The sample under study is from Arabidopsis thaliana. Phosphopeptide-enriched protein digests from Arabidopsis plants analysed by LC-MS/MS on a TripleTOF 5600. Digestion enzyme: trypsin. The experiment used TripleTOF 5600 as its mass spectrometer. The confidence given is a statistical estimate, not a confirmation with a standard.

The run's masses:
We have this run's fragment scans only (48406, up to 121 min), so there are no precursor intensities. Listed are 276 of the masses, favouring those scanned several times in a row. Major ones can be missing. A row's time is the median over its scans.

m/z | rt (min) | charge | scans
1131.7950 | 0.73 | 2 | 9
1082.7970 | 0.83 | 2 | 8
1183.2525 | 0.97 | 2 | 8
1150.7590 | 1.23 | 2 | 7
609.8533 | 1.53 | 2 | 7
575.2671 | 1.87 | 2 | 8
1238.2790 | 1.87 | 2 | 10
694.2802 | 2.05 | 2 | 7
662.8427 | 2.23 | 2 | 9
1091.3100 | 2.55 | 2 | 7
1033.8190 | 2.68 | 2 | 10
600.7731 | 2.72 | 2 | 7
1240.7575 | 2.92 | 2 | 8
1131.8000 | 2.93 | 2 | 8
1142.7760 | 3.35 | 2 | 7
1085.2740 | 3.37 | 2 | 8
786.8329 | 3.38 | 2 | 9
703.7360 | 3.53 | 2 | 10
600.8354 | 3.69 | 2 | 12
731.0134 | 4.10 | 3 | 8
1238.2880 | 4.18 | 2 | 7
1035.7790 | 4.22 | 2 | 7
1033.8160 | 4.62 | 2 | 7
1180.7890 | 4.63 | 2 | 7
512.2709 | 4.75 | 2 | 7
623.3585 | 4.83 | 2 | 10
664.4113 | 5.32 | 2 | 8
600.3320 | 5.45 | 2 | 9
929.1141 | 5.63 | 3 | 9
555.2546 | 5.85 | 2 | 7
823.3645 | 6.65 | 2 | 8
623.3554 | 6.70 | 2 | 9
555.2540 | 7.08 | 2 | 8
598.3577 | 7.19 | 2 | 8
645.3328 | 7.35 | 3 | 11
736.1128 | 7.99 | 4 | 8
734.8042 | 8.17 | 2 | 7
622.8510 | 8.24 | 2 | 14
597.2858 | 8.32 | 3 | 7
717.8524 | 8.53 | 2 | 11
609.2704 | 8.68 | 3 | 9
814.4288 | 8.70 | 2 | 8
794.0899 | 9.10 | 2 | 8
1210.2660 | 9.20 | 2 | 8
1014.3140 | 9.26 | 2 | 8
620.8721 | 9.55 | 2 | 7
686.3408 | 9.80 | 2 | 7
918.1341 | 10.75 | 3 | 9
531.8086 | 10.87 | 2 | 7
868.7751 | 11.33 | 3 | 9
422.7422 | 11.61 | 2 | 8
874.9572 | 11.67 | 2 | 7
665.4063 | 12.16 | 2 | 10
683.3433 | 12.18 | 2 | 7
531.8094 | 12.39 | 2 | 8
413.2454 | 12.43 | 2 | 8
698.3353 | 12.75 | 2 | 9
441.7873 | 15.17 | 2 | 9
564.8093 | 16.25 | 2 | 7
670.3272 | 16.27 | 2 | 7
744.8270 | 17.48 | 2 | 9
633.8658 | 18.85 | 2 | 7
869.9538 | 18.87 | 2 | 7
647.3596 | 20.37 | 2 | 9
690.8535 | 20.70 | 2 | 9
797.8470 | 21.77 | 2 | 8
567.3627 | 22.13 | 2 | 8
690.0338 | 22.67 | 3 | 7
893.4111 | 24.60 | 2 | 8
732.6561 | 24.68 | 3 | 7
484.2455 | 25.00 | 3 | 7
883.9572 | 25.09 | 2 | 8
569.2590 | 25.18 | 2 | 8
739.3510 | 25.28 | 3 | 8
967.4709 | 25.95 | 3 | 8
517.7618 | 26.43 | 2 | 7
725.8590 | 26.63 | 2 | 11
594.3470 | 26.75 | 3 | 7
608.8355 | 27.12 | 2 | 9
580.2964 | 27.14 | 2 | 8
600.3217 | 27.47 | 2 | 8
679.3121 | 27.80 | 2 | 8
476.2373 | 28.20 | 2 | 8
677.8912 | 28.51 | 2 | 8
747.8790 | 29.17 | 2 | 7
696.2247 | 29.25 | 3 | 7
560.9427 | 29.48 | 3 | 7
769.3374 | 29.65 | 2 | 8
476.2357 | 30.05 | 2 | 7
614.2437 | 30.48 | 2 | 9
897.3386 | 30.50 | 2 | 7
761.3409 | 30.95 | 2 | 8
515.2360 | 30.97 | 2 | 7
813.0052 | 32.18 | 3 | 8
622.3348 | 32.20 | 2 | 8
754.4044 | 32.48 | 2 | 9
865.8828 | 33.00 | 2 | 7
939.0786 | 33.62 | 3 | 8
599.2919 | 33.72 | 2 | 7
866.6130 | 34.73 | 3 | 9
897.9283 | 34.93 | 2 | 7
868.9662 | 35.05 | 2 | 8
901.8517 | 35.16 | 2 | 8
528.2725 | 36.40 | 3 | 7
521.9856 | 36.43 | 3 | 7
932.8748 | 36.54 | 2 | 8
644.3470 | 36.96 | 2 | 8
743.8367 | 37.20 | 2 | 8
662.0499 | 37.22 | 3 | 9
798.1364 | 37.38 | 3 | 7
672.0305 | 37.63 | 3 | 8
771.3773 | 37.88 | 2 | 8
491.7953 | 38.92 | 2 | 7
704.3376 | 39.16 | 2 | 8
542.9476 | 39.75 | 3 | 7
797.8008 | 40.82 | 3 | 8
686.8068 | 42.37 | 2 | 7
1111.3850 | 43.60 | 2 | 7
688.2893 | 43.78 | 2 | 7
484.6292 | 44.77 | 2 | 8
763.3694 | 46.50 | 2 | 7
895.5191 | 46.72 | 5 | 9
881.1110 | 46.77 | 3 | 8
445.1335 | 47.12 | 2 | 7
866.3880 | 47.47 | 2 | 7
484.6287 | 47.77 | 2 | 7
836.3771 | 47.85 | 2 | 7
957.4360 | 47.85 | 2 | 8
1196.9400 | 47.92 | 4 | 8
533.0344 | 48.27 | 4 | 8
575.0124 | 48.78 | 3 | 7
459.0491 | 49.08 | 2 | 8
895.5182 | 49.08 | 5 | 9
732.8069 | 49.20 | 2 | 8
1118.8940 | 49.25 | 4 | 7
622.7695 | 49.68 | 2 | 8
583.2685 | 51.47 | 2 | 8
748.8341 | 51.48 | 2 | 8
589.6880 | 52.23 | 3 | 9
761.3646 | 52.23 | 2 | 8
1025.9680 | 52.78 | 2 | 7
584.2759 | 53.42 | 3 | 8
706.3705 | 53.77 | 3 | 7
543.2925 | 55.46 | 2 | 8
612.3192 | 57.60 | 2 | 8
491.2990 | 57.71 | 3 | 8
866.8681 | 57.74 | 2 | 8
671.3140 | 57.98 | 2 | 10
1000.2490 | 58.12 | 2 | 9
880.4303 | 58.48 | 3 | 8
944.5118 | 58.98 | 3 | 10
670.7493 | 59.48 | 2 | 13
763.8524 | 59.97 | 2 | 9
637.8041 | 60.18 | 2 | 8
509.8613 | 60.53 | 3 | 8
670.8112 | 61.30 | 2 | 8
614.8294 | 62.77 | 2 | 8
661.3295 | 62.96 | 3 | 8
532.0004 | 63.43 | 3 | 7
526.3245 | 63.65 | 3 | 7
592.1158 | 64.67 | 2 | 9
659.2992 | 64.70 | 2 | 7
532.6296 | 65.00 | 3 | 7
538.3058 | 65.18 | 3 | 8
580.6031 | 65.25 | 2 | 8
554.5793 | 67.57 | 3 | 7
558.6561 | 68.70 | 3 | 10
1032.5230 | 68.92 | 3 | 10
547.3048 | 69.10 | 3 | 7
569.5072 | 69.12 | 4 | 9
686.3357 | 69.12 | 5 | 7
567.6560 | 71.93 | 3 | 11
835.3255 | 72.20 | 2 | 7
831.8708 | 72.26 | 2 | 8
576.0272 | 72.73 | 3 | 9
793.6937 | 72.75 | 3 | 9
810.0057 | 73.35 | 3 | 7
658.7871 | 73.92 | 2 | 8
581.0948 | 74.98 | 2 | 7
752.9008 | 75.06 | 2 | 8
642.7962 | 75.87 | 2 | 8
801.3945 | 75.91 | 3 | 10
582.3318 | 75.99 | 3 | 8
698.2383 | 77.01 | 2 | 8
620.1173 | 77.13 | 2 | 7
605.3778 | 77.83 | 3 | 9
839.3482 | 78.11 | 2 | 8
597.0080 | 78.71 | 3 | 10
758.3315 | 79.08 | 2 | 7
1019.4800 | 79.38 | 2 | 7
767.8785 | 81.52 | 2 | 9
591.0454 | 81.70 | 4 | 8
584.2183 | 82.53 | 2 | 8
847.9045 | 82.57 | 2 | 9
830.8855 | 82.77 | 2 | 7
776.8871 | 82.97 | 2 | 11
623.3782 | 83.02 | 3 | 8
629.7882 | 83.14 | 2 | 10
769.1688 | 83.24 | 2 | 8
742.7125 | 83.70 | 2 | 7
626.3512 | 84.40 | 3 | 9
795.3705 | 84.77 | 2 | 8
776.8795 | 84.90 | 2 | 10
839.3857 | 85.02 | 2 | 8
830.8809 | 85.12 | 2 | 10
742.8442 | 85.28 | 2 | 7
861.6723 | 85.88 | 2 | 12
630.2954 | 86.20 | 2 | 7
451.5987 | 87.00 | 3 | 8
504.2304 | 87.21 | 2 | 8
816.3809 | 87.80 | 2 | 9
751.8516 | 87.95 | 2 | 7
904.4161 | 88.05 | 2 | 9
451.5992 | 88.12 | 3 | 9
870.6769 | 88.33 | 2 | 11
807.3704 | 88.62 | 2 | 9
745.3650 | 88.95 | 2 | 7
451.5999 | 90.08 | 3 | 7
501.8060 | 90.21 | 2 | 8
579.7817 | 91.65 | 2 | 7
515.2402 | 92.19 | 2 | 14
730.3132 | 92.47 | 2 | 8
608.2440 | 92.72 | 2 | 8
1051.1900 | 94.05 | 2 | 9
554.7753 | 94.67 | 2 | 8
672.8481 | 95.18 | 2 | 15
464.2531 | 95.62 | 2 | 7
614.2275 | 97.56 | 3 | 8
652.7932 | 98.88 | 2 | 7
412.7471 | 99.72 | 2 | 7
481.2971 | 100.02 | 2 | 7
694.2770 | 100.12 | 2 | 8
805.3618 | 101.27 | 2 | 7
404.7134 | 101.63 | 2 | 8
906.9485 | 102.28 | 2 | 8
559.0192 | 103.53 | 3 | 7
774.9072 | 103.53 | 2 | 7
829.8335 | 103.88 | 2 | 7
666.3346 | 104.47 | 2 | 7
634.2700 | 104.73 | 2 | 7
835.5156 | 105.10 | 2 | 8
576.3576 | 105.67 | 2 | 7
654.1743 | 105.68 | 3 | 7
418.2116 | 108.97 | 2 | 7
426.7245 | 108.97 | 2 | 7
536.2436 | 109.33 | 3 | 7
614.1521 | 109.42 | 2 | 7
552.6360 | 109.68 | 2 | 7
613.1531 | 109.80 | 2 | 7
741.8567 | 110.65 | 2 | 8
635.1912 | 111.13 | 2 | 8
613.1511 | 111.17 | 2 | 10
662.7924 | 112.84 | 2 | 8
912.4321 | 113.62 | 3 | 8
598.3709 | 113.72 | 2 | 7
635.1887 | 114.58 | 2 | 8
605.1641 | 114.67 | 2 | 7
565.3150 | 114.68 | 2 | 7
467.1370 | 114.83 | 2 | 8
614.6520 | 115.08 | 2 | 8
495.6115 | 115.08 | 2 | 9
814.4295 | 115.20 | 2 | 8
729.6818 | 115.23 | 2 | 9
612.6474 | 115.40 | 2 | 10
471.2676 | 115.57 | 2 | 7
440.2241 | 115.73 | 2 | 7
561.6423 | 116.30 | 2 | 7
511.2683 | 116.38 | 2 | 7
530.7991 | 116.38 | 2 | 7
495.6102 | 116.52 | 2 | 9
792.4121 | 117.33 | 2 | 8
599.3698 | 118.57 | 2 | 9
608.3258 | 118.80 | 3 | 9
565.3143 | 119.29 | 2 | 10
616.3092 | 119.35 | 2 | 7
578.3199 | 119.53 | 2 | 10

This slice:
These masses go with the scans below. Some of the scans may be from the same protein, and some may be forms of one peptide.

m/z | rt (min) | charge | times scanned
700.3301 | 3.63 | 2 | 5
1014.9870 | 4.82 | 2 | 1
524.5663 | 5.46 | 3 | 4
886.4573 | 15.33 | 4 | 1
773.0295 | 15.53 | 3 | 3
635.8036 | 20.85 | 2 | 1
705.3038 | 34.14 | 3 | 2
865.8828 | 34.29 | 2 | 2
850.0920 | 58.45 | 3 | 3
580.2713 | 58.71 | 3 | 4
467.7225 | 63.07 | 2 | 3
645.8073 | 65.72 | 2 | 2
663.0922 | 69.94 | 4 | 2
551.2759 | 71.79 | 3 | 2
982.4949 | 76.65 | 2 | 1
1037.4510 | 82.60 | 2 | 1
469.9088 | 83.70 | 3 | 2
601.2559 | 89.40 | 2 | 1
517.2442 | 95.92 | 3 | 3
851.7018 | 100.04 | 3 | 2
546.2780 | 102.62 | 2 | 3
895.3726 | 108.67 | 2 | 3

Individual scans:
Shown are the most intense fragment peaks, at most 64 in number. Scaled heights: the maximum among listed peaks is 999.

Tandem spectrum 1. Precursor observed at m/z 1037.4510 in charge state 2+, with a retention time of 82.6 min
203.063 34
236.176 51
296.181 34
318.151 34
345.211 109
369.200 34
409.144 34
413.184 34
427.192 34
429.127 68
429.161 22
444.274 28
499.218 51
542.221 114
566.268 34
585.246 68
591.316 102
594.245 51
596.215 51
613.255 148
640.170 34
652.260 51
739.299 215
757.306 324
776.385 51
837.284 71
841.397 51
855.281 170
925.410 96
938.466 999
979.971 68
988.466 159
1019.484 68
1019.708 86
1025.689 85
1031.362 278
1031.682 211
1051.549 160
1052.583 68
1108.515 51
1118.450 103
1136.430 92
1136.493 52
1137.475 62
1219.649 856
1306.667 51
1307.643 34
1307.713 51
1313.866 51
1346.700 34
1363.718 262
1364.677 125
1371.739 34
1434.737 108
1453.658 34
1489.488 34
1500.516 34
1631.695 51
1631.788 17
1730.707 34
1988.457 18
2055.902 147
Best hit: DDES[Phospho]LAGSPALPSYM[Oxidation]VPTK
Chance of being right: 0.90
Assigned peaks:
203.06,a2
345.21,y3
429.13,b4-H3PO4
444.27,y4
591.32,y5
613.26,b6-H3PO4
757.31,b8-H3PO4
841.40,y7
855.28,b8
938.47,y8
988.47,precursor-H3PO4++
1051.55,y9
1118.45,b11-H2O
1136.43,b11
1219.65,y11
1306.67,y12
1363.72,y13
1434.74,y14
1631.70,b16-H3PO4

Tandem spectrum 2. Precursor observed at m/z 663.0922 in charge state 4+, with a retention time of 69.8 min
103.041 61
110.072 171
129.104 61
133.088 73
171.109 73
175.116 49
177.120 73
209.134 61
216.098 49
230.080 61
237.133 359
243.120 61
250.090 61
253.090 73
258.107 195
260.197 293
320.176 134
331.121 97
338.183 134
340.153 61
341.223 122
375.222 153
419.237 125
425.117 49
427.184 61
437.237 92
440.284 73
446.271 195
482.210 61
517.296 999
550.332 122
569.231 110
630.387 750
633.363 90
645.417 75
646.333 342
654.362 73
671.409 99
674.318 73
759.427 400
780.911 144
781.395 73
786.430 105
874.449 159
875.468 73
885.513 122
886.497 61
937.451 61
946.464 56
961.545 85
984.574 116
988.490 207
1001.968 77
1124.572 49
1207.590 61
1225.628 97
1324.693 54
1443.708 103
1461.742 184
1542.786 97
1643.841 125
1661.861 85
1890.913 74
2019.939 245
Best hit: VHTVLISTQHDETVTNDEIAADLK
Chance of being right: 0.99
Assigned peaks:
110.07,imm. H
216.10,internal TN
237.13,b2
253.09,internal HD
258.11,internal AAD
260.20,y2
320.18,b3-H2O
338.18,b3
375.22,y3
419.24,b4-H2O
517.30,y5
550.33,b5
630.39,y6
645.42,b6-H2O
759.43,y7
780.91,b14++
874.45,y8
937.45,b17-NH3++
961.55,b9-H2O
988.49,y9
1001.97,b18-NH3++
1443.71,b13-H2O
1461.74,b13
1542.79,b14-H2O
1643.84,b15-H2O
1661.86,b15
1890.91,b17
2019.94,b18

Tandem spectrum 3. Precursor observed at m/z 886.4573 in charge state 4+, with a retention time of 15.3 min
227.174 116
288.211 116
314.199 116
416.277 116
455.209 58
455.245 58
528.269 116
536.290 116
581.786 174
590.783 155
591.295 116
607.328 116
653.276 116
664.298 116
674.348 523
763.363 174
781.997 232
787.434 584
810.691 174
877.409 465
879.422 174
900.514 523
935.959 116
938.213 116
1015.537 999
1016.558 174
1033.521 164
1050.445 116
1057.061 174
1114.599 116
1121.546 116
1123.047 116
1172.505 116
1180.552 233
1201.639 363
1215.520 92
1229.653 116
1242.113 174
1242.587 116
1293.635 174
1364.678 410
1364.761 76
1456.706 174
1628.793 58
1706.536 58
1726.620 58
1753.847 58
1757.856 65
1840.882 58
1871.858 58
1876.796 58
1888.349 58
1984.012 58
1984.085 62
Best hit: no peptide assigned

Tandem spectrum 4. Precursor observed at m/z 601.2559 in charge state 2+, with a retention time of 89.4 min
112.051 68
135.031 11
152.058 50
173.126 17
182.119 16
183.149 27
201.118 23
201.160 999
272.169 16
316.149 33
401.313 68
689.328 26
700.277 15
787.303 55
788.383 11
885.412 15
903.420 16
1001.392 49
Best hit: SIDVSSSSS[Phospho]PR
Chance of being right: 0.50
Close rivals: SIDVSS[Phospho]SSSPR [0.15]; SIDVSSS[Phospho]SSPR [0.15]; SIDVSSSS[Phospho]SPR [0.10]
Same sequence; the site is what is uncertain.
Assigned peaks for the leading candidate:
173.13,a2
272.17,y2
316.15,b3
689.33,y7-H3PO4
700.28,y6
787.30,y7
788.38,y8-H3PO4
903.42,y9-H3PO4
1001.39,y9

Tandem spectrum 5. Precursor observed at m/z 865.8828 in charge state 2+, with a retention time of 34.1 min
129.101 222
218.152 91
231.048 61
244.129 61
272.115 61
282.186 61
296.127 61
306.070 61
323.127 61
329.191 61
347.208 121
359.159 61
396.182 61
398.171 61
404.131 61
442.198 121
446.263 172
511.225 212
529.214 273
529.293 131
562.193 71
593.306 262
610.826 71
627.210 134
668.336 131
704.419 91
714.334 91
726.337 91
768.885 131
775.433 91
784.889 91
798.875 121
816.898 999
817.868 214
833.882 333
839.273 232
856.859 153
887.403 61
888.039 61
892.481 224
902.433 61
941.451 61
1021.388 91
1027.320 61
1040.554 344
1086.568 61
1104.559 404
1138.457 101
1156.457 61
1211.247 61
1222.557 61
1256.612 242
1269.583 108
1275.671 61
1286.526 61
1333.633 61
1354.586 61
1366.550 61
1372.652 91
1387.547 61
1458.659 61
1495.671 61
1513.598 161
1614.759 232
Best hit: DDKTS[Phospho]PDSIVM[Oxidation]VEAK
Chance of being right: 0.80
Close rivals: DDKT[Phospho]SPDSIVM[Oxidation]VEAK [0.10]
Same sequence; the site is what is uncertain.
Assigned peaks for the leading candidate:
129.10,y1-H2O
218.15,y2
359.16,b3
442.20,b4-H2O
446.26,y4
593.31,y5
627.21,b5
816.90,precursor-H3PO4++
833.88,precursor-CH4SO++
839.27,b7
892.48,y8
1021.39,b9-H2O
1086.57,y10-H2O
1104.56,y10
1138.46,b10
1354.59,y12-H2O
1366.55,b12-H2O
1513.60,b13

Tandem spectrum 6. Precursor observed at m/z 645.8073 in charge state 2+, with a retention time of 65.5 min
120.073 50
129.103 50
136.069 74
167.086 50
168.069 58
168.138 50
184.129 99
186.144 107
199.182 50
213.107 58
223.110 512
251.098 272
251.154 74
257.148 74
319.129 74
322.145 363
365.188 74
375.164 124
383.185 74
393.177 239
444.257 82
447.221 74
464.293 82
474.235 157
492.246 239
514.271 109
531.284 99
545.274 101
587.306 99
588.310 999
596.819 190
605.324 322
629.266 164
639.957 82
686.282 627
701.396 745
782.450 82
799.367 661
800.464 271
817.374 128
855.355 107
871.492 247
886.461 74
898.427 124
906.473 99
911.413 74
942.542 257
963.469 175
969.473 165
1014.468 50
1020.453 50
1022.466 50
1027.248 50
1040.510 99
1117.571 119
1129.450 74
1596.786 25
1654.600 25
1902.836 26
Best hit: SYAAVLGSSLS[Phospho]R
Chance of being right: 0.70
Close rivals: SYAAVLGSS[Phospho]LSR [0.25]
Same sequence; the site is what is uncertain.
Assigned peaks for the leading candidate:
223.11,a2
251.10,b2
322.15,b3
375.16,b4-H2O
393.18,b4
444.26,y4-H3PO4
474.24,b5-H2O
492.25,b5
531.28,y5-H3PO4
588.31,y6-H3PO4
596.82,precursor-H3PO4++
605.32,b6
629.27,y5
686.28,y6
701.40,y7-H3PO4
799.37,y7
800.46,y8-H3PO4
871.49,y9-H3PO4
898.43,y8
942.54,y10-H3PO4
969.47,y9
1040.51,y10

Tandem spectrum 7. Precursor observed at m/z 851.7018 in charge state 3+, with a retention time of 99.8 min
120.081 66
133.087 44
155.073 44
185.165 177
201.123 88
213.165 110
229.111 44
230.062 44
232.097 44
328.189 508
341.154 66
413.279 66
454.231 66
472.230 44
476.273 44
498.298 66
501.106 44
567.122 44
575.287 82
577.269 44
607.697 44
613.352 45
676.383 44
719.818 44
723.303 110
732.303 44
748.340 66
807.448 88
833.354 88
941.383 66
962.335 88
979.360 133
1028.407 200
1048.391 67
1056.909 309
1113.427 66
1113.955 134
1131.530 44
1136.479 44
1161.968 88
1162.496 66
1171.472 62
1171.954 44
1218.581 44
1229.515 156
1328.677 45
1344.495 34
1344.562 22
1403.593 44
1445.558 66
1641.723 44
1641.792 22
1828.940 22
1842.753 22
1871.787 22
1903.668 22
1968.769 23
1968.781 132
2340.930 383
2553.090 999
Best hit: VIDLGSSC[Carbamidomethyl]FETDHLC[Carbamidomethyl]SY[Phospho]VQSR
Chance of being right: 0.98
Assigned peaks:
120.08,imm. F
185.17,a2
328.19,b3
498.30,b5
723.30,y11++
732.30,y5
941.38,y14++
962.34,y7-NH3
979.36,y7
1028.41,y16++
1048.39,y17-NH3++
1056.91,y17++
1161.97,y19-H2O++
1229.52,y9
1344.56,y10
1968.77,y15
2340.93,y19
2553.09,precursor

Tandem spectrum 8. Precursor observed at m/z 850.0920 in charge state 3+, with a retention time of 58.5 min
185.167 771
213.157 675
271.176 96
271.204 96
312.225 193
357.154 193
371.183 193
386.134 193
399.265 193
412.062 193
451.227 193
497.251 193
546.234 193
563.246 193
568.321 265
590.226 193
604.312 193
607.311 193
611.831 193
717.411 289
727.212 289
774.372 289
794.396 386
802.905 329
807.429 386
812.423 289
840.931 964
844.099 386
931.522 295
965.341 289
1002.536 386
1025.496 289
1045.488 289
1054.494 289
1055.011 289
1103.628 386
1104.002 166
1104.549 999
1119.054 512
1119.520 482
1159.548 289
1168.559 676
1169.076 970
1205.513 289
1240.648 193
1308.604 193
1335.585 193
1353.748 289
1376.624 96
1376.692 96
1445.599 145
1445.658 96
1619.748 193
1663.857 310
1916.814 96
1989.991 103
Best hit: LVVSTSC[Glutathione]SLLHTAVDLINETK
Chance of being right: 0.35
Assigned peaks:
185.17,a2
213.16,b2
312.23,b3
399.27,b4
611.83,y11-H2O++
717.41,y6
844.10,precursor-H2O+++
931.52,y8
1002.54,y9
1159.55,y19-H2O++
1168.56,y19++
1240.65,y11
1308.60,b10
1353.75,y12
1445.66,b11

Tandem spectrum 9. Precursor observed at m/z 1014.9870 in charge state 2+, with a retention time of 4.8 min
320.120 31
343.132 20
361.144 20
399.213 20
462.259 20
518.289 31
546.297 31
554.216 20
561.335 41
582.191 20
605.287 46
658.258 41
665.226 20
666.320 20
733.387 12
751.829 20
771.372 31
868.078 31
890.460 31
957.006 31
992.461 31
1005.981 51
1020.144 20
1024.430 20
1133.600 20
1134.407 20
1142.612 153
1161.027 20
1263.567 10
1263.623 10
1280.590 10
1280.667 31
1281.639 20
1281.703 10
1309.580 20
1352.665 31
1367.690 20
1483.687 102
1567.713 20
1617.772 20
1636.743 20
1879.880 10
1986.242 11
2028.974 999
Best hit: FDGLLSSS[Phospho]PPNSSVVSSLR
Chance of being right: 0.60
Close rivals: FDGLLSS[Phospho]SPPNSSVVSSLR [0.20]; FDGLLS[Phospho]SSPPNSSVVSSLR [0.10]
Same sequence; the site is what is uncertain.
Assigned peaks for the leading candidate:
320.12,b3
462.26,y4
546.30,b5
561.34,y5
1005.98,precursor-H2O++
1142.61,y11
1483.69,y14
1567.71,b15
1636.74,b16-H2O
2028.97,precursor

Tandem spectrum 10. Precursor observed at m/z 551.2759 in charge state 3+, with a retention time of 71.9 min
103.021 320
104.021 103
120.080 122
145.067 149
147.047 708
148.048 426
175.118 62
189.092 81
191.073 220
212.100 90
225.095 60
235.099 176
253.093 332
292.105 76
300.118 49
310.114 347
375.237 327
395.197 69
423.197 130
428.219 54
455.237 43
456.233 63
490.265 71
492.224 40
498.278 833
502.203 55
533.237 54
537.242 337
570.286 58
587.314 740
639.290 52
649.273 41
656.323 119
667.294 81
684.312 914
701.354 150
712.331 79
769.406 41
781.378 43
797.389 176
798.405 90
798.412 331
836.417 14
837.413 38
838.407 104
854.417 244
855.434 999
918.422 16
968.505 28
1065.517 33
Best hit: DHGINFIGPNPDSIR
Chance of being right: 0.99
Assigned peaks:
120.08,imm. F
175.12,y1
212.10,b4++
225.10,a2
253.09,b2
292.11,b3-H2O
300.12,internal PDS
310.11,b3
375.24,y3
423.20,b4
428.22,y8++
490.27,y4
537.24,b5
570.29,y5-NH3
587.31,y5
639.29,b12++
667.29,b6-NH3
684.31,b6
701.35,y6
781.38,y7-NH3
797.39,b7
798.41,y7
836.42,b8-H2O
837.41,y8-H2O
838.41,y8-NH3
854.42,b8
855.43,y8
968.51,y9
1065.52,b10

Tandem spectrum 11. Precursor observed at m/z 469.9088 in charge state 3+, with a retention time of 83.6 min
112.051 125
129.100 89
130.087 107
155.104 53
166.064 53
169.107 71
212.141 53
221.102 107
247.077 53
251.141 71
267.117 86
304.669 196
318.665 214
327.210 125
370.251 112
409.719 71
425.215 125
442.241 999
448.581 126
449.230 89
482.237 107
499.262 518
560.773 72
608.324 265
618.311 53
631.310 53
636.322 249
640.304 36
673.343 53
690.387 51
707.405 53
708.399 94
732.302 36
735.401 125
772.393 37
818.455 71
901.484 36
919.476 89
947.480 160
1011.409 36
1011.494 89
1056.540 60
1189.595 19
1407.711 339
Best hit: RGLDGHVM[Oxidation]EHLK
Chance of being right: 0.99
Assigned peaks:
130.09,y1-NH3
155.10,b3-H2O++
318.67,b6++
327.21,b3
425.22,b4-NH3
442.24,b4
448.58,precursor-CH4SO+++
482.24,b5-NH3
499.26,b5
608.32,a6
618.31,b6-H2O
631.31,b11++
636.32,b6
673.34,y5
1407.71,precursor

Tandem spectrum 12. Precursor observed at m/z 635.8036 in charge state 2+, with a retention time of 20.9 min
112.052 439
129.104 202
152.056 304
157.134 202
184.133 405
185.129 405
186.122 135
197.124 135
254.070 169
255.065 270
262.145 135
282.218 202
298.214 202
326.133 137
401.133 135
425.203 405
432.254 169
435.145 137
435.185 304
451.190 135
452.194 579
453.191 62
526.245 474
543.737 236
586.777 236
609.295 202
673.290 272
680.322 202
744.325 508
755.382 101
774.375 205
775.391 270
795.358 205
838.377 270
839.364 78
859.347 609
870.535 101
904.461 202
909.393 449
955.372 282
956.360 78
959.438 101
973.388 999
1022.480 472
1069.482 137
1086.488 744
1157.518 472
Best hit: LALNDAM[Oxidation]TYDK
Chance of being right: 0.99
Assigned peaks:
129.10,y1-H2O
157.13,a2
185.13,b2
298.21,b3
425.20,y3
526.25,y4
543.74,y9++
673.29,y5
680.32,y6-CH4SO
744.33,y6
795.36,y7-CH4SO
859.35,y7
909.39,y8-CH4SO
955.37,y8-H2O
956.36,y8-NH3
973.39,y8
1022.48,y9-CH4SO
1086.49,y9
1157.52,y10

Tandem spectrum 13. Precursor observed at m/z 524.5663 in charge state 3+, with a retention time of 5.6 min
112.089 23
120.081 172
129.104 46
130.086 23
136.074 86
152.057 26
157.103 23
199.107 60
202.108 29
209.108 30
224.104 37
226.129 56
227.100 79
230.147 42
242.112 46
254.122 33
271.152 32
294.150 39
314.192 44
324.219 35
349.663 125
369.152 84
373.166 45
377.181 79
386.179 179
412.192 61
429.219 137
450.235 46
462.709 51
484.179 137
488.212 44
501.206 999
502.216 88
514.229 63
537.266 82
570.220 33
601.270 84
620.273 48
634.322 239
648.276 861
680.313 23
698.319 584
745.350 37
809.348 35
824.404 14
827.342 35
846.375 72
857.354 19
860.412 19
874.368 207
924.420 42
Best hit: RNDDFPEPSGYM[Oxidation]K
Chance of being right: 0.99
Assigned peaks:
120.08,imm. F
129.10,y1-H2O
130.09,y1-NH3
136.07,imm. Y
224.10,internal PSG-H2O
242.11,internal PSG
254.12,b2-NH3
271.15,b2
294.15,y2
349.66,y6++
369.15,b3-NH3
373.17,b6++
386.18,b3
450.24,y4-CH4SO
462.71,y8++
484.18,b4-NH3
501.21,b4
514.23,y4
537.27,y5-CH4SO
601.27,y5
634.32,y6-CH4SO
648.28,b5
680.31,y6-H2O
698.32,y6
809.35,y7-H2O
846.38,a7
857.35,b7-NH3
860.41,y8-CH4SO
874.37,b7
924.42,y8

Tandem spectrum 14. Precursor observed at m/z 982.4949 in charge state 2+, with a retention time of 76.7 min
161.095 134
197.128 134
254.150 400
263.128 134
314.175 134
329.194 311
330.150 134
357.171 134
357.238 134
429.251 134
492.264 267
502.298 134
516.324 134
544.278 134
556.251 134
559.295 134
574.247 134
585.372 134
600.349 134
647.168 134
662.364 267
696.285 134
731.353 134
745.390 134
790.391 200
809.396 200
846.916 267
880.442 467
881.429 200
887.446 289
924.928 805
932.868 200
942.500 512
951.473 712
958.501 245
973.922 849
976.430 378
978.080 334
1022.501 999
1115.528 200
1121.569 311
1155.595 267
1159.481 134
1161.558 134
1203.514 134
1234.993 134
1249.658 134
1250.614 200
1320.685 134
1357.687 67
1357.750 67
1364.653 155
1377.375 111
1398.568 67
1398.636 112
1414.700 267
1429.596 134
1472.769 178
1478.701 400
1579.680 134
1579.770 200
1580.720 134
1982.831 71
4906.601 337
Best hit: LTGITGGDQVAAAM[Oxidation]GIYGPR
Chance of being right: 0.99
Assigned peaks:
197.13,b2-H2O
254.15,b3-H2O
329.19,y3
492.26,y4
662.36,y6
731.35,y15-NH3++
790.39,y16++
809.40,y7
846.92,y17++
880.44,y8
942.50,b10
951.47,y9
1022.50,y10
1121.57,y11
1155.60,b13
1249.66,y12
1357.69,y14-CH4SO
1364.65,y13
1472.77,b16
1478.70,y15
1579.77,y16

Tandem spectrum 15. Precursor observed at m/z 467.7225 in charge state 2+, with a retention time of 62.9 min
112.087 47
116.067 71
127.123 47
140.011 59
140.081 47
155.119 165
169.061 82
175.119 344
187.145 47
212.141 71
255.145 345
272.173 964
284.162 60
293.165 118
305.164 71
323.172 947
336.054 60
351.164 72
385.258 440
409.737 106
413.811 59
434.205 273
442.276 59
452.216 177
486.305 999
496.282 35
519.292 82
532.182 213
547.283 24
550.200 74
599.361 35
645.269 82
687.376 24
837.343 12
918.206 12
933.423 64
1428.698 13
Best hit: [Gln->pyro-Glu]-QGS[Phospho]LTLPR
Chance of being right: 0.99
Assigned peaks:
112.09,imm. R-NH3
169.06,b2
175.12,y1
255.15,y2-NH3
272.17,y2
351.16,b4-H3PO4
385.26,y3
452.22,b5-H3PO4
486.31,y4
532.18,b5-H2O
550.20,b5
645.27,b6-H2O

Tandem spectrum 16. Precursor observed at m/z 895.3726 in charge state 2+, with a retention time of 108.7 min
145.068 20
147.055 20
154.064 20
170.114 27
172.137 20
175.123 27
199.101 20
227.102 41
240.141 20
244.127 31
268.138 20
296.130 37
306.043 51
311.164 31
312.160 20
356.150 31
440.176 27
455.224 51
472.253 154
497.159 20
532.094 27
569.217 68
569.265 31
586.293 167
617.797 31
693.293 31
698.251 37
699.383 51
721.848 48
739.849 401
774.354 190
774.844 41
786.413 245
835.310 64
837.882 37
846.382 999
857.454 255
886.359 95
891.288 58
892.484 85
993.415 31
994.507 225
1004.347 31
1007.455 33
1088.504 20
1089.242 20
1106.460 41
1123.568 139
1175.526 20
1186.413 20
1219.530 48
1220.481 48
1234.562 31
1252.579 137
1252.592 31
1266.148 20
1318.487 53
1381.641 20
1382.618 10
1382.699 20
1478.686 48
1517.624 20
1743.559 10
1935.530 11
Best hit: SGS[Phospho]PEEEHASINPAER
Chance of being right: 0.95
Assigned peaks:
227.10,internal PE
440.18,b5-H3PO4
455.22,y4-NH3
472.25,y4
569.22,b6-H3PO4
569.27,y5-NH3
586.29,y5
617.80,y11-H2O++
698.25,b7-H3PO4
699.38,y6
739.85,y13++
774.35,y14-H3PO4++
786.41,y7
835.31,b8-H3PO4
846.38,precursor-H3PO4++
857.45,y8
886.36,precursor-H2O++
994.51,y9
1004.35,b9
1106.46,b11-H3PO4
1123.57,y10
1234.56,y11-H2O
1252.59,y11
1318.49,b12
1381.64,y12
1478.69,y13
1517.62,b15-H3PO4

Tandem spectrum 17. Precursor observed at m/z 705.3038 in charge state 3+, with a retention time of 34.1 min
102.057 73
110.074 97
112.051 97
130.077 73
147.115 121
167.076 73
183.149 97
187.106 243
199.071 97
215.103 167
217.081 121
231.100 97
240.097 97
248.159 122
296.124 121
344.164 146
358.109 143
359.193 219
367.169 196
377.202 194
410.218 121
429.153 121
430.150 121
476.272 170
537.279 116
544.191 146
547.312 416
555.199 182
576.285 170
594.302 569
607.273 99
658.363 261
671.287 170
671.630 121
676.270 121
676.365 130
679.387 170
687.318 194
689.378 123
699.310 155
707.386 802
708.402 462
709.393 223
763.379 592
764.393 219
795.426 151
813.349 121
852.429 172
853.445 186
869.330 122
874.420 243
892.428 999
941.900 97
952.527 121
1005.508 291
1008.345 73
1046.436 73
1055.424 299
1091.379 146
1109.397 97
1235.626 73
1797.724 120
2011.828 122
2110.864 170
Best hit: DVQQC[Glutathione]ETIESEAVETK
Chance of being right: 0.85
Assigned peaks:
102.06,imm. E
147.12,y1
187.11,a2
215.10,b2
248.16,y2
359.19,y3-H2O
377.20,y3
476.27,y4
547.31,y5
699.31,precursor-H2O+++
763.38,y7
813.35,y12-H2O++
874.42,y8-H2O
892.43,y8
941.90,y14-NH3++
1005.51,y9
1008.35,b6
1091.38,b7-H2O
1109.40,b7

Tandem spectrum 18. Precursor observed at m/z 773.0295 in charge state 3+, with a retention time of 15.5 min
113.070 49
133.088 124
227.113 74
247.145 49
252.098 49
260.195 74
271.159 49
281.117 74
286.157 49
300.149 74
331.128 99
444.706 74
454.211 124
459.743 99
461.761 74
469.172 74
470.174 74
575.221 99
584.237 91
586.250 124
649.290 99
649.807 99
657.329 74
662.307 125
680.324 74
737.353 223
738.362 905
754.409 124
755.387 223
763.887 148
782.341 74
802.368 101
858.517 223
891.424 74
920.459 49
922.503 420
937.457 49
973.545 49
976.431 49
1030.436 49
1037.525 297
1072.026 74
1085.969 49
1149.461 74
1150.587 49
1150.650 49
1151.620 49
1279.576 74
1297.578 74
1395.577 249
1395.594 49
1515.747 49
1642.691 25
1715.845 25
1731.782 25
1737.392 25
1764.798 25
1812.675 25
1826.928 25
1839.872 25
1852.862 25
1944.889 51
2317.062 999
Best hit: RNS[Phospho]NHLDSYLDPAFM[Oxidation]SLIK
Chance of being right: 0.85
Assigned peaks:
260.20,y2
454.21,b4-H3PO4
461.76,y8++
575.22,b9-H2O++
584.24,b9++
649.29,b11-H3PO4++
754.41,y6
782.34,b13++
922.50,y8
1037.53,y9
1085.97,b18++
1149.46,b9-H2O
1297.58,b11-H3PO4
1395.58,b11
1515.75,y13
2317.06,precursor

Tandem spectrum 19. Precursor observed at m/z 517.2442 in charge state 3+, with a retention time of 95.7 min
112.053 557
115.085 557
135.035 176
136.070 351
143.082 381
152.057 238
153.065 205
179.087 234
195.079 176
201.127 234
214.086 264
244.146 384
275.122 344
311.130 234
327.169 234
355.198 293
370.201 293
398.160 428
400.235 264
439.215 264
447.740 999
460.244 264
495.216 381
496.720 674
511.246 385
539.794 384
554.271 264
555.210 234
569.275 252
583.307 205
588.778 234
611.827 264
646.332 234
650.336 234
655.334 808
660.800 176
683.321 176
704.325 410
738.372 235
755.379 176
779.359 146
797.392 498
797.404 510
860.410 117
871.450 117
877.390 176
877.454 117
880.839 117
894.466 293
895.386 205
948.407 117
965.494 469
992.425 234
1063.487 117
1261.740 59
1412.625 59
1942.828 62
Best hit: AASGSLAPPNADRS[Phospho]R
Chance of being right: 0.99
Assigned peaks:
115.09,a2
143.08,b2
400.24,y3-H3PO4
496.72,y8++
511.25,precursor-H2O+++
539.79,y10-H3PO4++
554.27,internal PNADR
583.31,y11-H3PO4++
588.78,y10++
611.83,y12-H3PO4++
655.33,b8
660.80,y12++
704.33,y13++
797.40,y7-H3PO4
894.47,y8-H3PO4
895.39,y7
965.49,y9-H3PO4
992.43,y8
1063.49,y9

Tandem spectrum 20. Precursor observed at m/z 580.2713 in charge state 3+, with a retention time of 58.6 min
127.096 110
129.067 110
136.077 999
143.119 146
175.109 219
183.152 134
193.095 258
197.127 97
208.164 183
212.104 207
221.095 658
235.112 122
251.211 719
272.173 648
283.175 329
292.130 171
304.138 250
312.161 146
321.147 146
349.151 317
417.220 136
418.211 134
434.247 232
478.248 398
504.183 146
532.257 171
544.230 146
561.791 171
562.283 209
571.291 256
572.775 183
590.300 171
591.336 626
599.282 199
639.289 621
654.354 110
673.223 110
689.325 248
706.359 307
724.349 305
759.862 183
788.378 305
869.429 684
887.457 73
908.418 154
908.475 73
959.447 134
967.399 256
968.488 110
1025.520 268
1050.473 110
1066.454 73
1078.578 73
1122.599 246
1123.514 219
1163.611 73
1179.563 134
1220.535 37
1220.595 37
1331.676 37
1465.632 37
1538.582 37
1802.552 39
Best hit: YGAGIGPGVYDIHS[Phospho]PR
Chance of being right: 0.99
Assigned peaks:
129.07,internal GA
136.08,imm. Y
193.10,a2
212.10,internal GPG
221.10,b2
272.17,y2
292.13,b3
349.15,b4
478.25,y4-H3PO4
561.79,y10-H3PO4++
590.30,y11-H3PO4++
591.34,y5-H3PO4
639.29,y11++
689.33,y5
706.36,y6-H3PO4
724.35,y13++
759.86,y14++
788.38,y15++
869.43,y7-H3PO4
967.40,y7
968.49,y8-H3PO4
1025.52,y9-H3PO4
1050.47,b11
1066.45,y8
1123.51,y9
1220.54,y10

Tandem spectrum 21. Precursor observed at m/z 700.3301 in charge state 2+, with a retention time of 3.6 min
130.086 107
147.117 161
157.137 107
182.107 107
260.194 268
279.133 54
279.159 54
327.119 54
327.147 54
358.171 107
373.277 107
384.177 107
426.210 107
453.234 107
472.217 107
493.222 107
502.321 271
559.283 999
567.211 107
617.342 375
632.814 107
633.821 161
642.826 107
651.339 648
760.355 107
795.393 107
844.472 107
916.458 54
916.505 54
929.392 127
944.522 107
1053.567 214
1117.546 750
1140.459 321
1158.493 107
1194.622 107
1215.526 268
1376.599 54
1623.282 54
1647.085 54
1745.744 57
Best hit: ALGS[Phospho]M[Oxidation]NLDELLK
Chance of being right: 0.99
Assigned peaks:
130.09,y1-NH3
260.19,y2
373.28,y3
502.32,y4
559.28,y10-H3PO4++
617.34,y5
651.34,precursor-H3PO4++
844.47,y7
929.39,b9-H3PO4
1117.55,y10-H3PO4
1140.46,b10
1158.49,y9
1215.53,y10

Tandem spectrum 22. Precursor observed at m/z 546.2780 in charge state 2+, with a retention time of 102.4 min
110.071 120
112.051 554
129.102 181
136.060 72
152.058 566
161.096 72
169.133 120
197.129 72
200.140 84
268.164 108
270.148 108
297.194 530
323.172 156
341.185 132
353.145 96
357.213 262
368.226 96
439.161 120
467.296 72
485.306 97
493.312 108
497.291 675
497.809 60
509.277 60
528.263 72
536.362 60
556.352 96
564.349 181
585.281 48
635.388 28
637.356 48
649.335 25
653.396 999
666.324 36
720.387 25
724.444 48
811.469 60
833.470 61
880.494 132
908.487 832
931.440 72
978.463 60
Best hit: LS[Phospho]SAPAKPVAA
Chance of being right: 0.98
Assigned peaks:
268.16,internal PVA
270.15,b3-H3PO4
297.19,internal PAK
341.19,b4-H3PO4
357.21,y4
439.16,b4
485.31,y5
493.31,internal PAKPV
497.29,precursor-H3PO4++
509.28,b6-H3PO4
556.35,y6
564.35,internal PAKPVA
637.36,b7-H3PO4
653.40,y7
724.44,y8
811.47,y9
880.49,y10-H3PO4
978.46,y10

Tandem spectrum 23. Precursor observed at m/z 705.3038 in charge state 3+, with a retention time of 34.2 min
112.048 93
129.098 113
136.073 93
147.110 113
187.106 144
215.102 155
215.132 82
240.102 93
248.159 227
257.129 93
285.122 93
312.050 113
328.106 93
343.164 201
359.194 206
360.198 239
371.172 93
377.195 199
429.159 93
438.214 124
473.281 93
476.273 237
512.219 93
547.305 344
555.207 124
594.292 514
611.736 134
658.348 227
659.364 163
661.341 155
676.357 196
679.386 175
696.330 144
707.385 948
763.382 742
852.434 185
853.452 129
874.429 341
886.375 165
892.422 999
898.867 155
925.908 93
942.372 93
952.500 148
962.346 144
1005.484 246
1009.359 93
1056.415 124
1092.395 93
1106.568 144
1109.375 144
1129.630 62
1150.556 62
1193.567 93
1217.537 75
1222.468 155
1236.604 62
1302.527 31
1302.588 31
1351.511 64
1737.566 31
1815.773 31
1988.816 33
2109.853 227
The same precursor as scan 17 and at about the same time. Shared peaks include that scan's b2, b7, y1, y2, y4, y5, y7 and y8.
Best hit: DVQQC[Glutathione]ETIESEAVETK
Chance of being right: 0.85
Assigned peaks:
147.11,y1
187.11,a2
215.10,b2
248.16,y2
343.16,b3
359.19,y3-H2O
476.27,y4
547.31,y5
658.35,y6-H2O
676.36,y6
763.38,y7
874.43,y8-H2O
886.38,y13++
892.42,y8
1106.57,y10
1109.38,b7
1222.47,b8
1351.51,b9

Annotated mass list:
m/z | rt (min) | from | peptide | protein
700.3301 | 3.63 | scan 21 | ALGS[Phospho]M[Oxidation]NLDELLK | DPBF3
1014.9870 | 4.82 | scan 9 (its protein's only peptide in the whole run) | FDGLLSSS[Phospho]PPNSSVVSSLR (site uncertain) | UKL1 (rests on one peptide)
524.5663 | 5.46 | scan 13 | RNDDFPEPSGYM[Oxidation]K | AT4G23670 protein (Q9SUR0)
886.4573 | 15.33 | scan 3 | unassigned | -
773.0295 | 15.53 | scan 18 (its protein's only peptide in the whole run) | RNS[Phospho]NHLDSYLDPAFM[Oxidation]SLIK | Appr-1-p processing enzyme family protein (Q94JV1) (rests on one peptide)
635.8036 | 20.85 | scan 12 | LALNDAM[Oxidation]TYDK | TL29
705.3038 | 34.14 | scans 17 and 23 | DVQQC[Glutathione]ETIESEAVETK | Similarity to heat shock protein (Q9FND5)
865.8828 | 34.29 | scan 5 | DDKTS[Phospho]PDSIVM[Oxidation]VEAK (site uncertain) | Similarity to heat shock protein (Q9FND5)
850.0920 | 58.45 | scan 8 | LVVSTSC[Glutathione]SLLHTAVDLINETK (only a guess) | MS1 (or a close relative), if the peptide is right
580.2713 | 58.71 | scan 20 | YGAGIGPGVYDIHS[Phospho]PR | MS1 (or a close relative)
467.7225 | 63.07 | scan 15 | [Gln->pyro-Glu]-QGS[Phospho]LTLPR | DPBF3 (or a close relative)
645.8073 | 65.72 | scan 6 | SYAAVLGSSLS[Phospho]R (site uncertain) | APUM2 (or a close relative)
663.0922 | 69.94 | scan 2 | VHTVLISTQHDETVTNDEIAADLK | METK4 (or a close relative)
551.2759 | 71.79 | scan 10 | DHGINFIGPNPDSIR | CAC2
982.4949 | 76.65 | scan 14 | LTGITGGDQVAAAM[Oxidation]GIYGPR | At3g55800
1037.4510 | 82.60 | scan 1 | DDES[Phospho]LAGSPALPSYM[Oxidation]VPTK | IQD2
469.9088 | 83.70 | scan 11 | RGLDGHVM[Oxidation]EHLK | AT4G23670 protein (Q9SUR0)
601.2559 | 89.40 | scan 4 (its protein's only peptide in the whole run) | SIDVSSSSS[Phospho]PR (site uncertain) | SIS8 (rests on one peptide)
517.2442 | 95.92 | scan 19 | AASGSLAPPNADRS[Phospho]R | PUX8
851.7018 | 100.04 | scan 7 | VIDLGSSC[Carbamidomethyl]FETDHLC[Carbamidomethyl]SY[Phospho]VQSR | Ser-Thr protein kinase-like protein (Q9LSH3)
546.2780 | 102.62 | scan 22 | LS[Phospho]SAPAKPVAA | RPS6B
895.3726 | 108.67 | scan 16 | SGS[Phospho]PEEEHASINPAER | PUX8

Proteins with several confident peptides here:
- Scans 5, 17 and 23: 2 peptides of Similarity to heat shock protein (Q9FND5). These scans cover residues 659-674 and 2848-2862 of its 2910 residues.
- Scans 11 and 13: 2 peptides of AT4G23670 protein (At4g23670, Q9SUR0). These scans cover residues 85-96 and 123-135 of its 151 residues.
- Scans 15 and 21: 2 peptides of ABSCISIC ACID-INSENSITIVE 5-like protein 2 (DPBF3, Q9LES3). These scans cover residues 40-51 and 79-86 of its 297 residues. 1 of the peptides could also come from a close relative.
- Scans 16 and 19: 2 peptides of Plant UBX domain-containing protein 8 (PUX8, F4JPR7). These scans cover residues 311-341 of its 564 residues.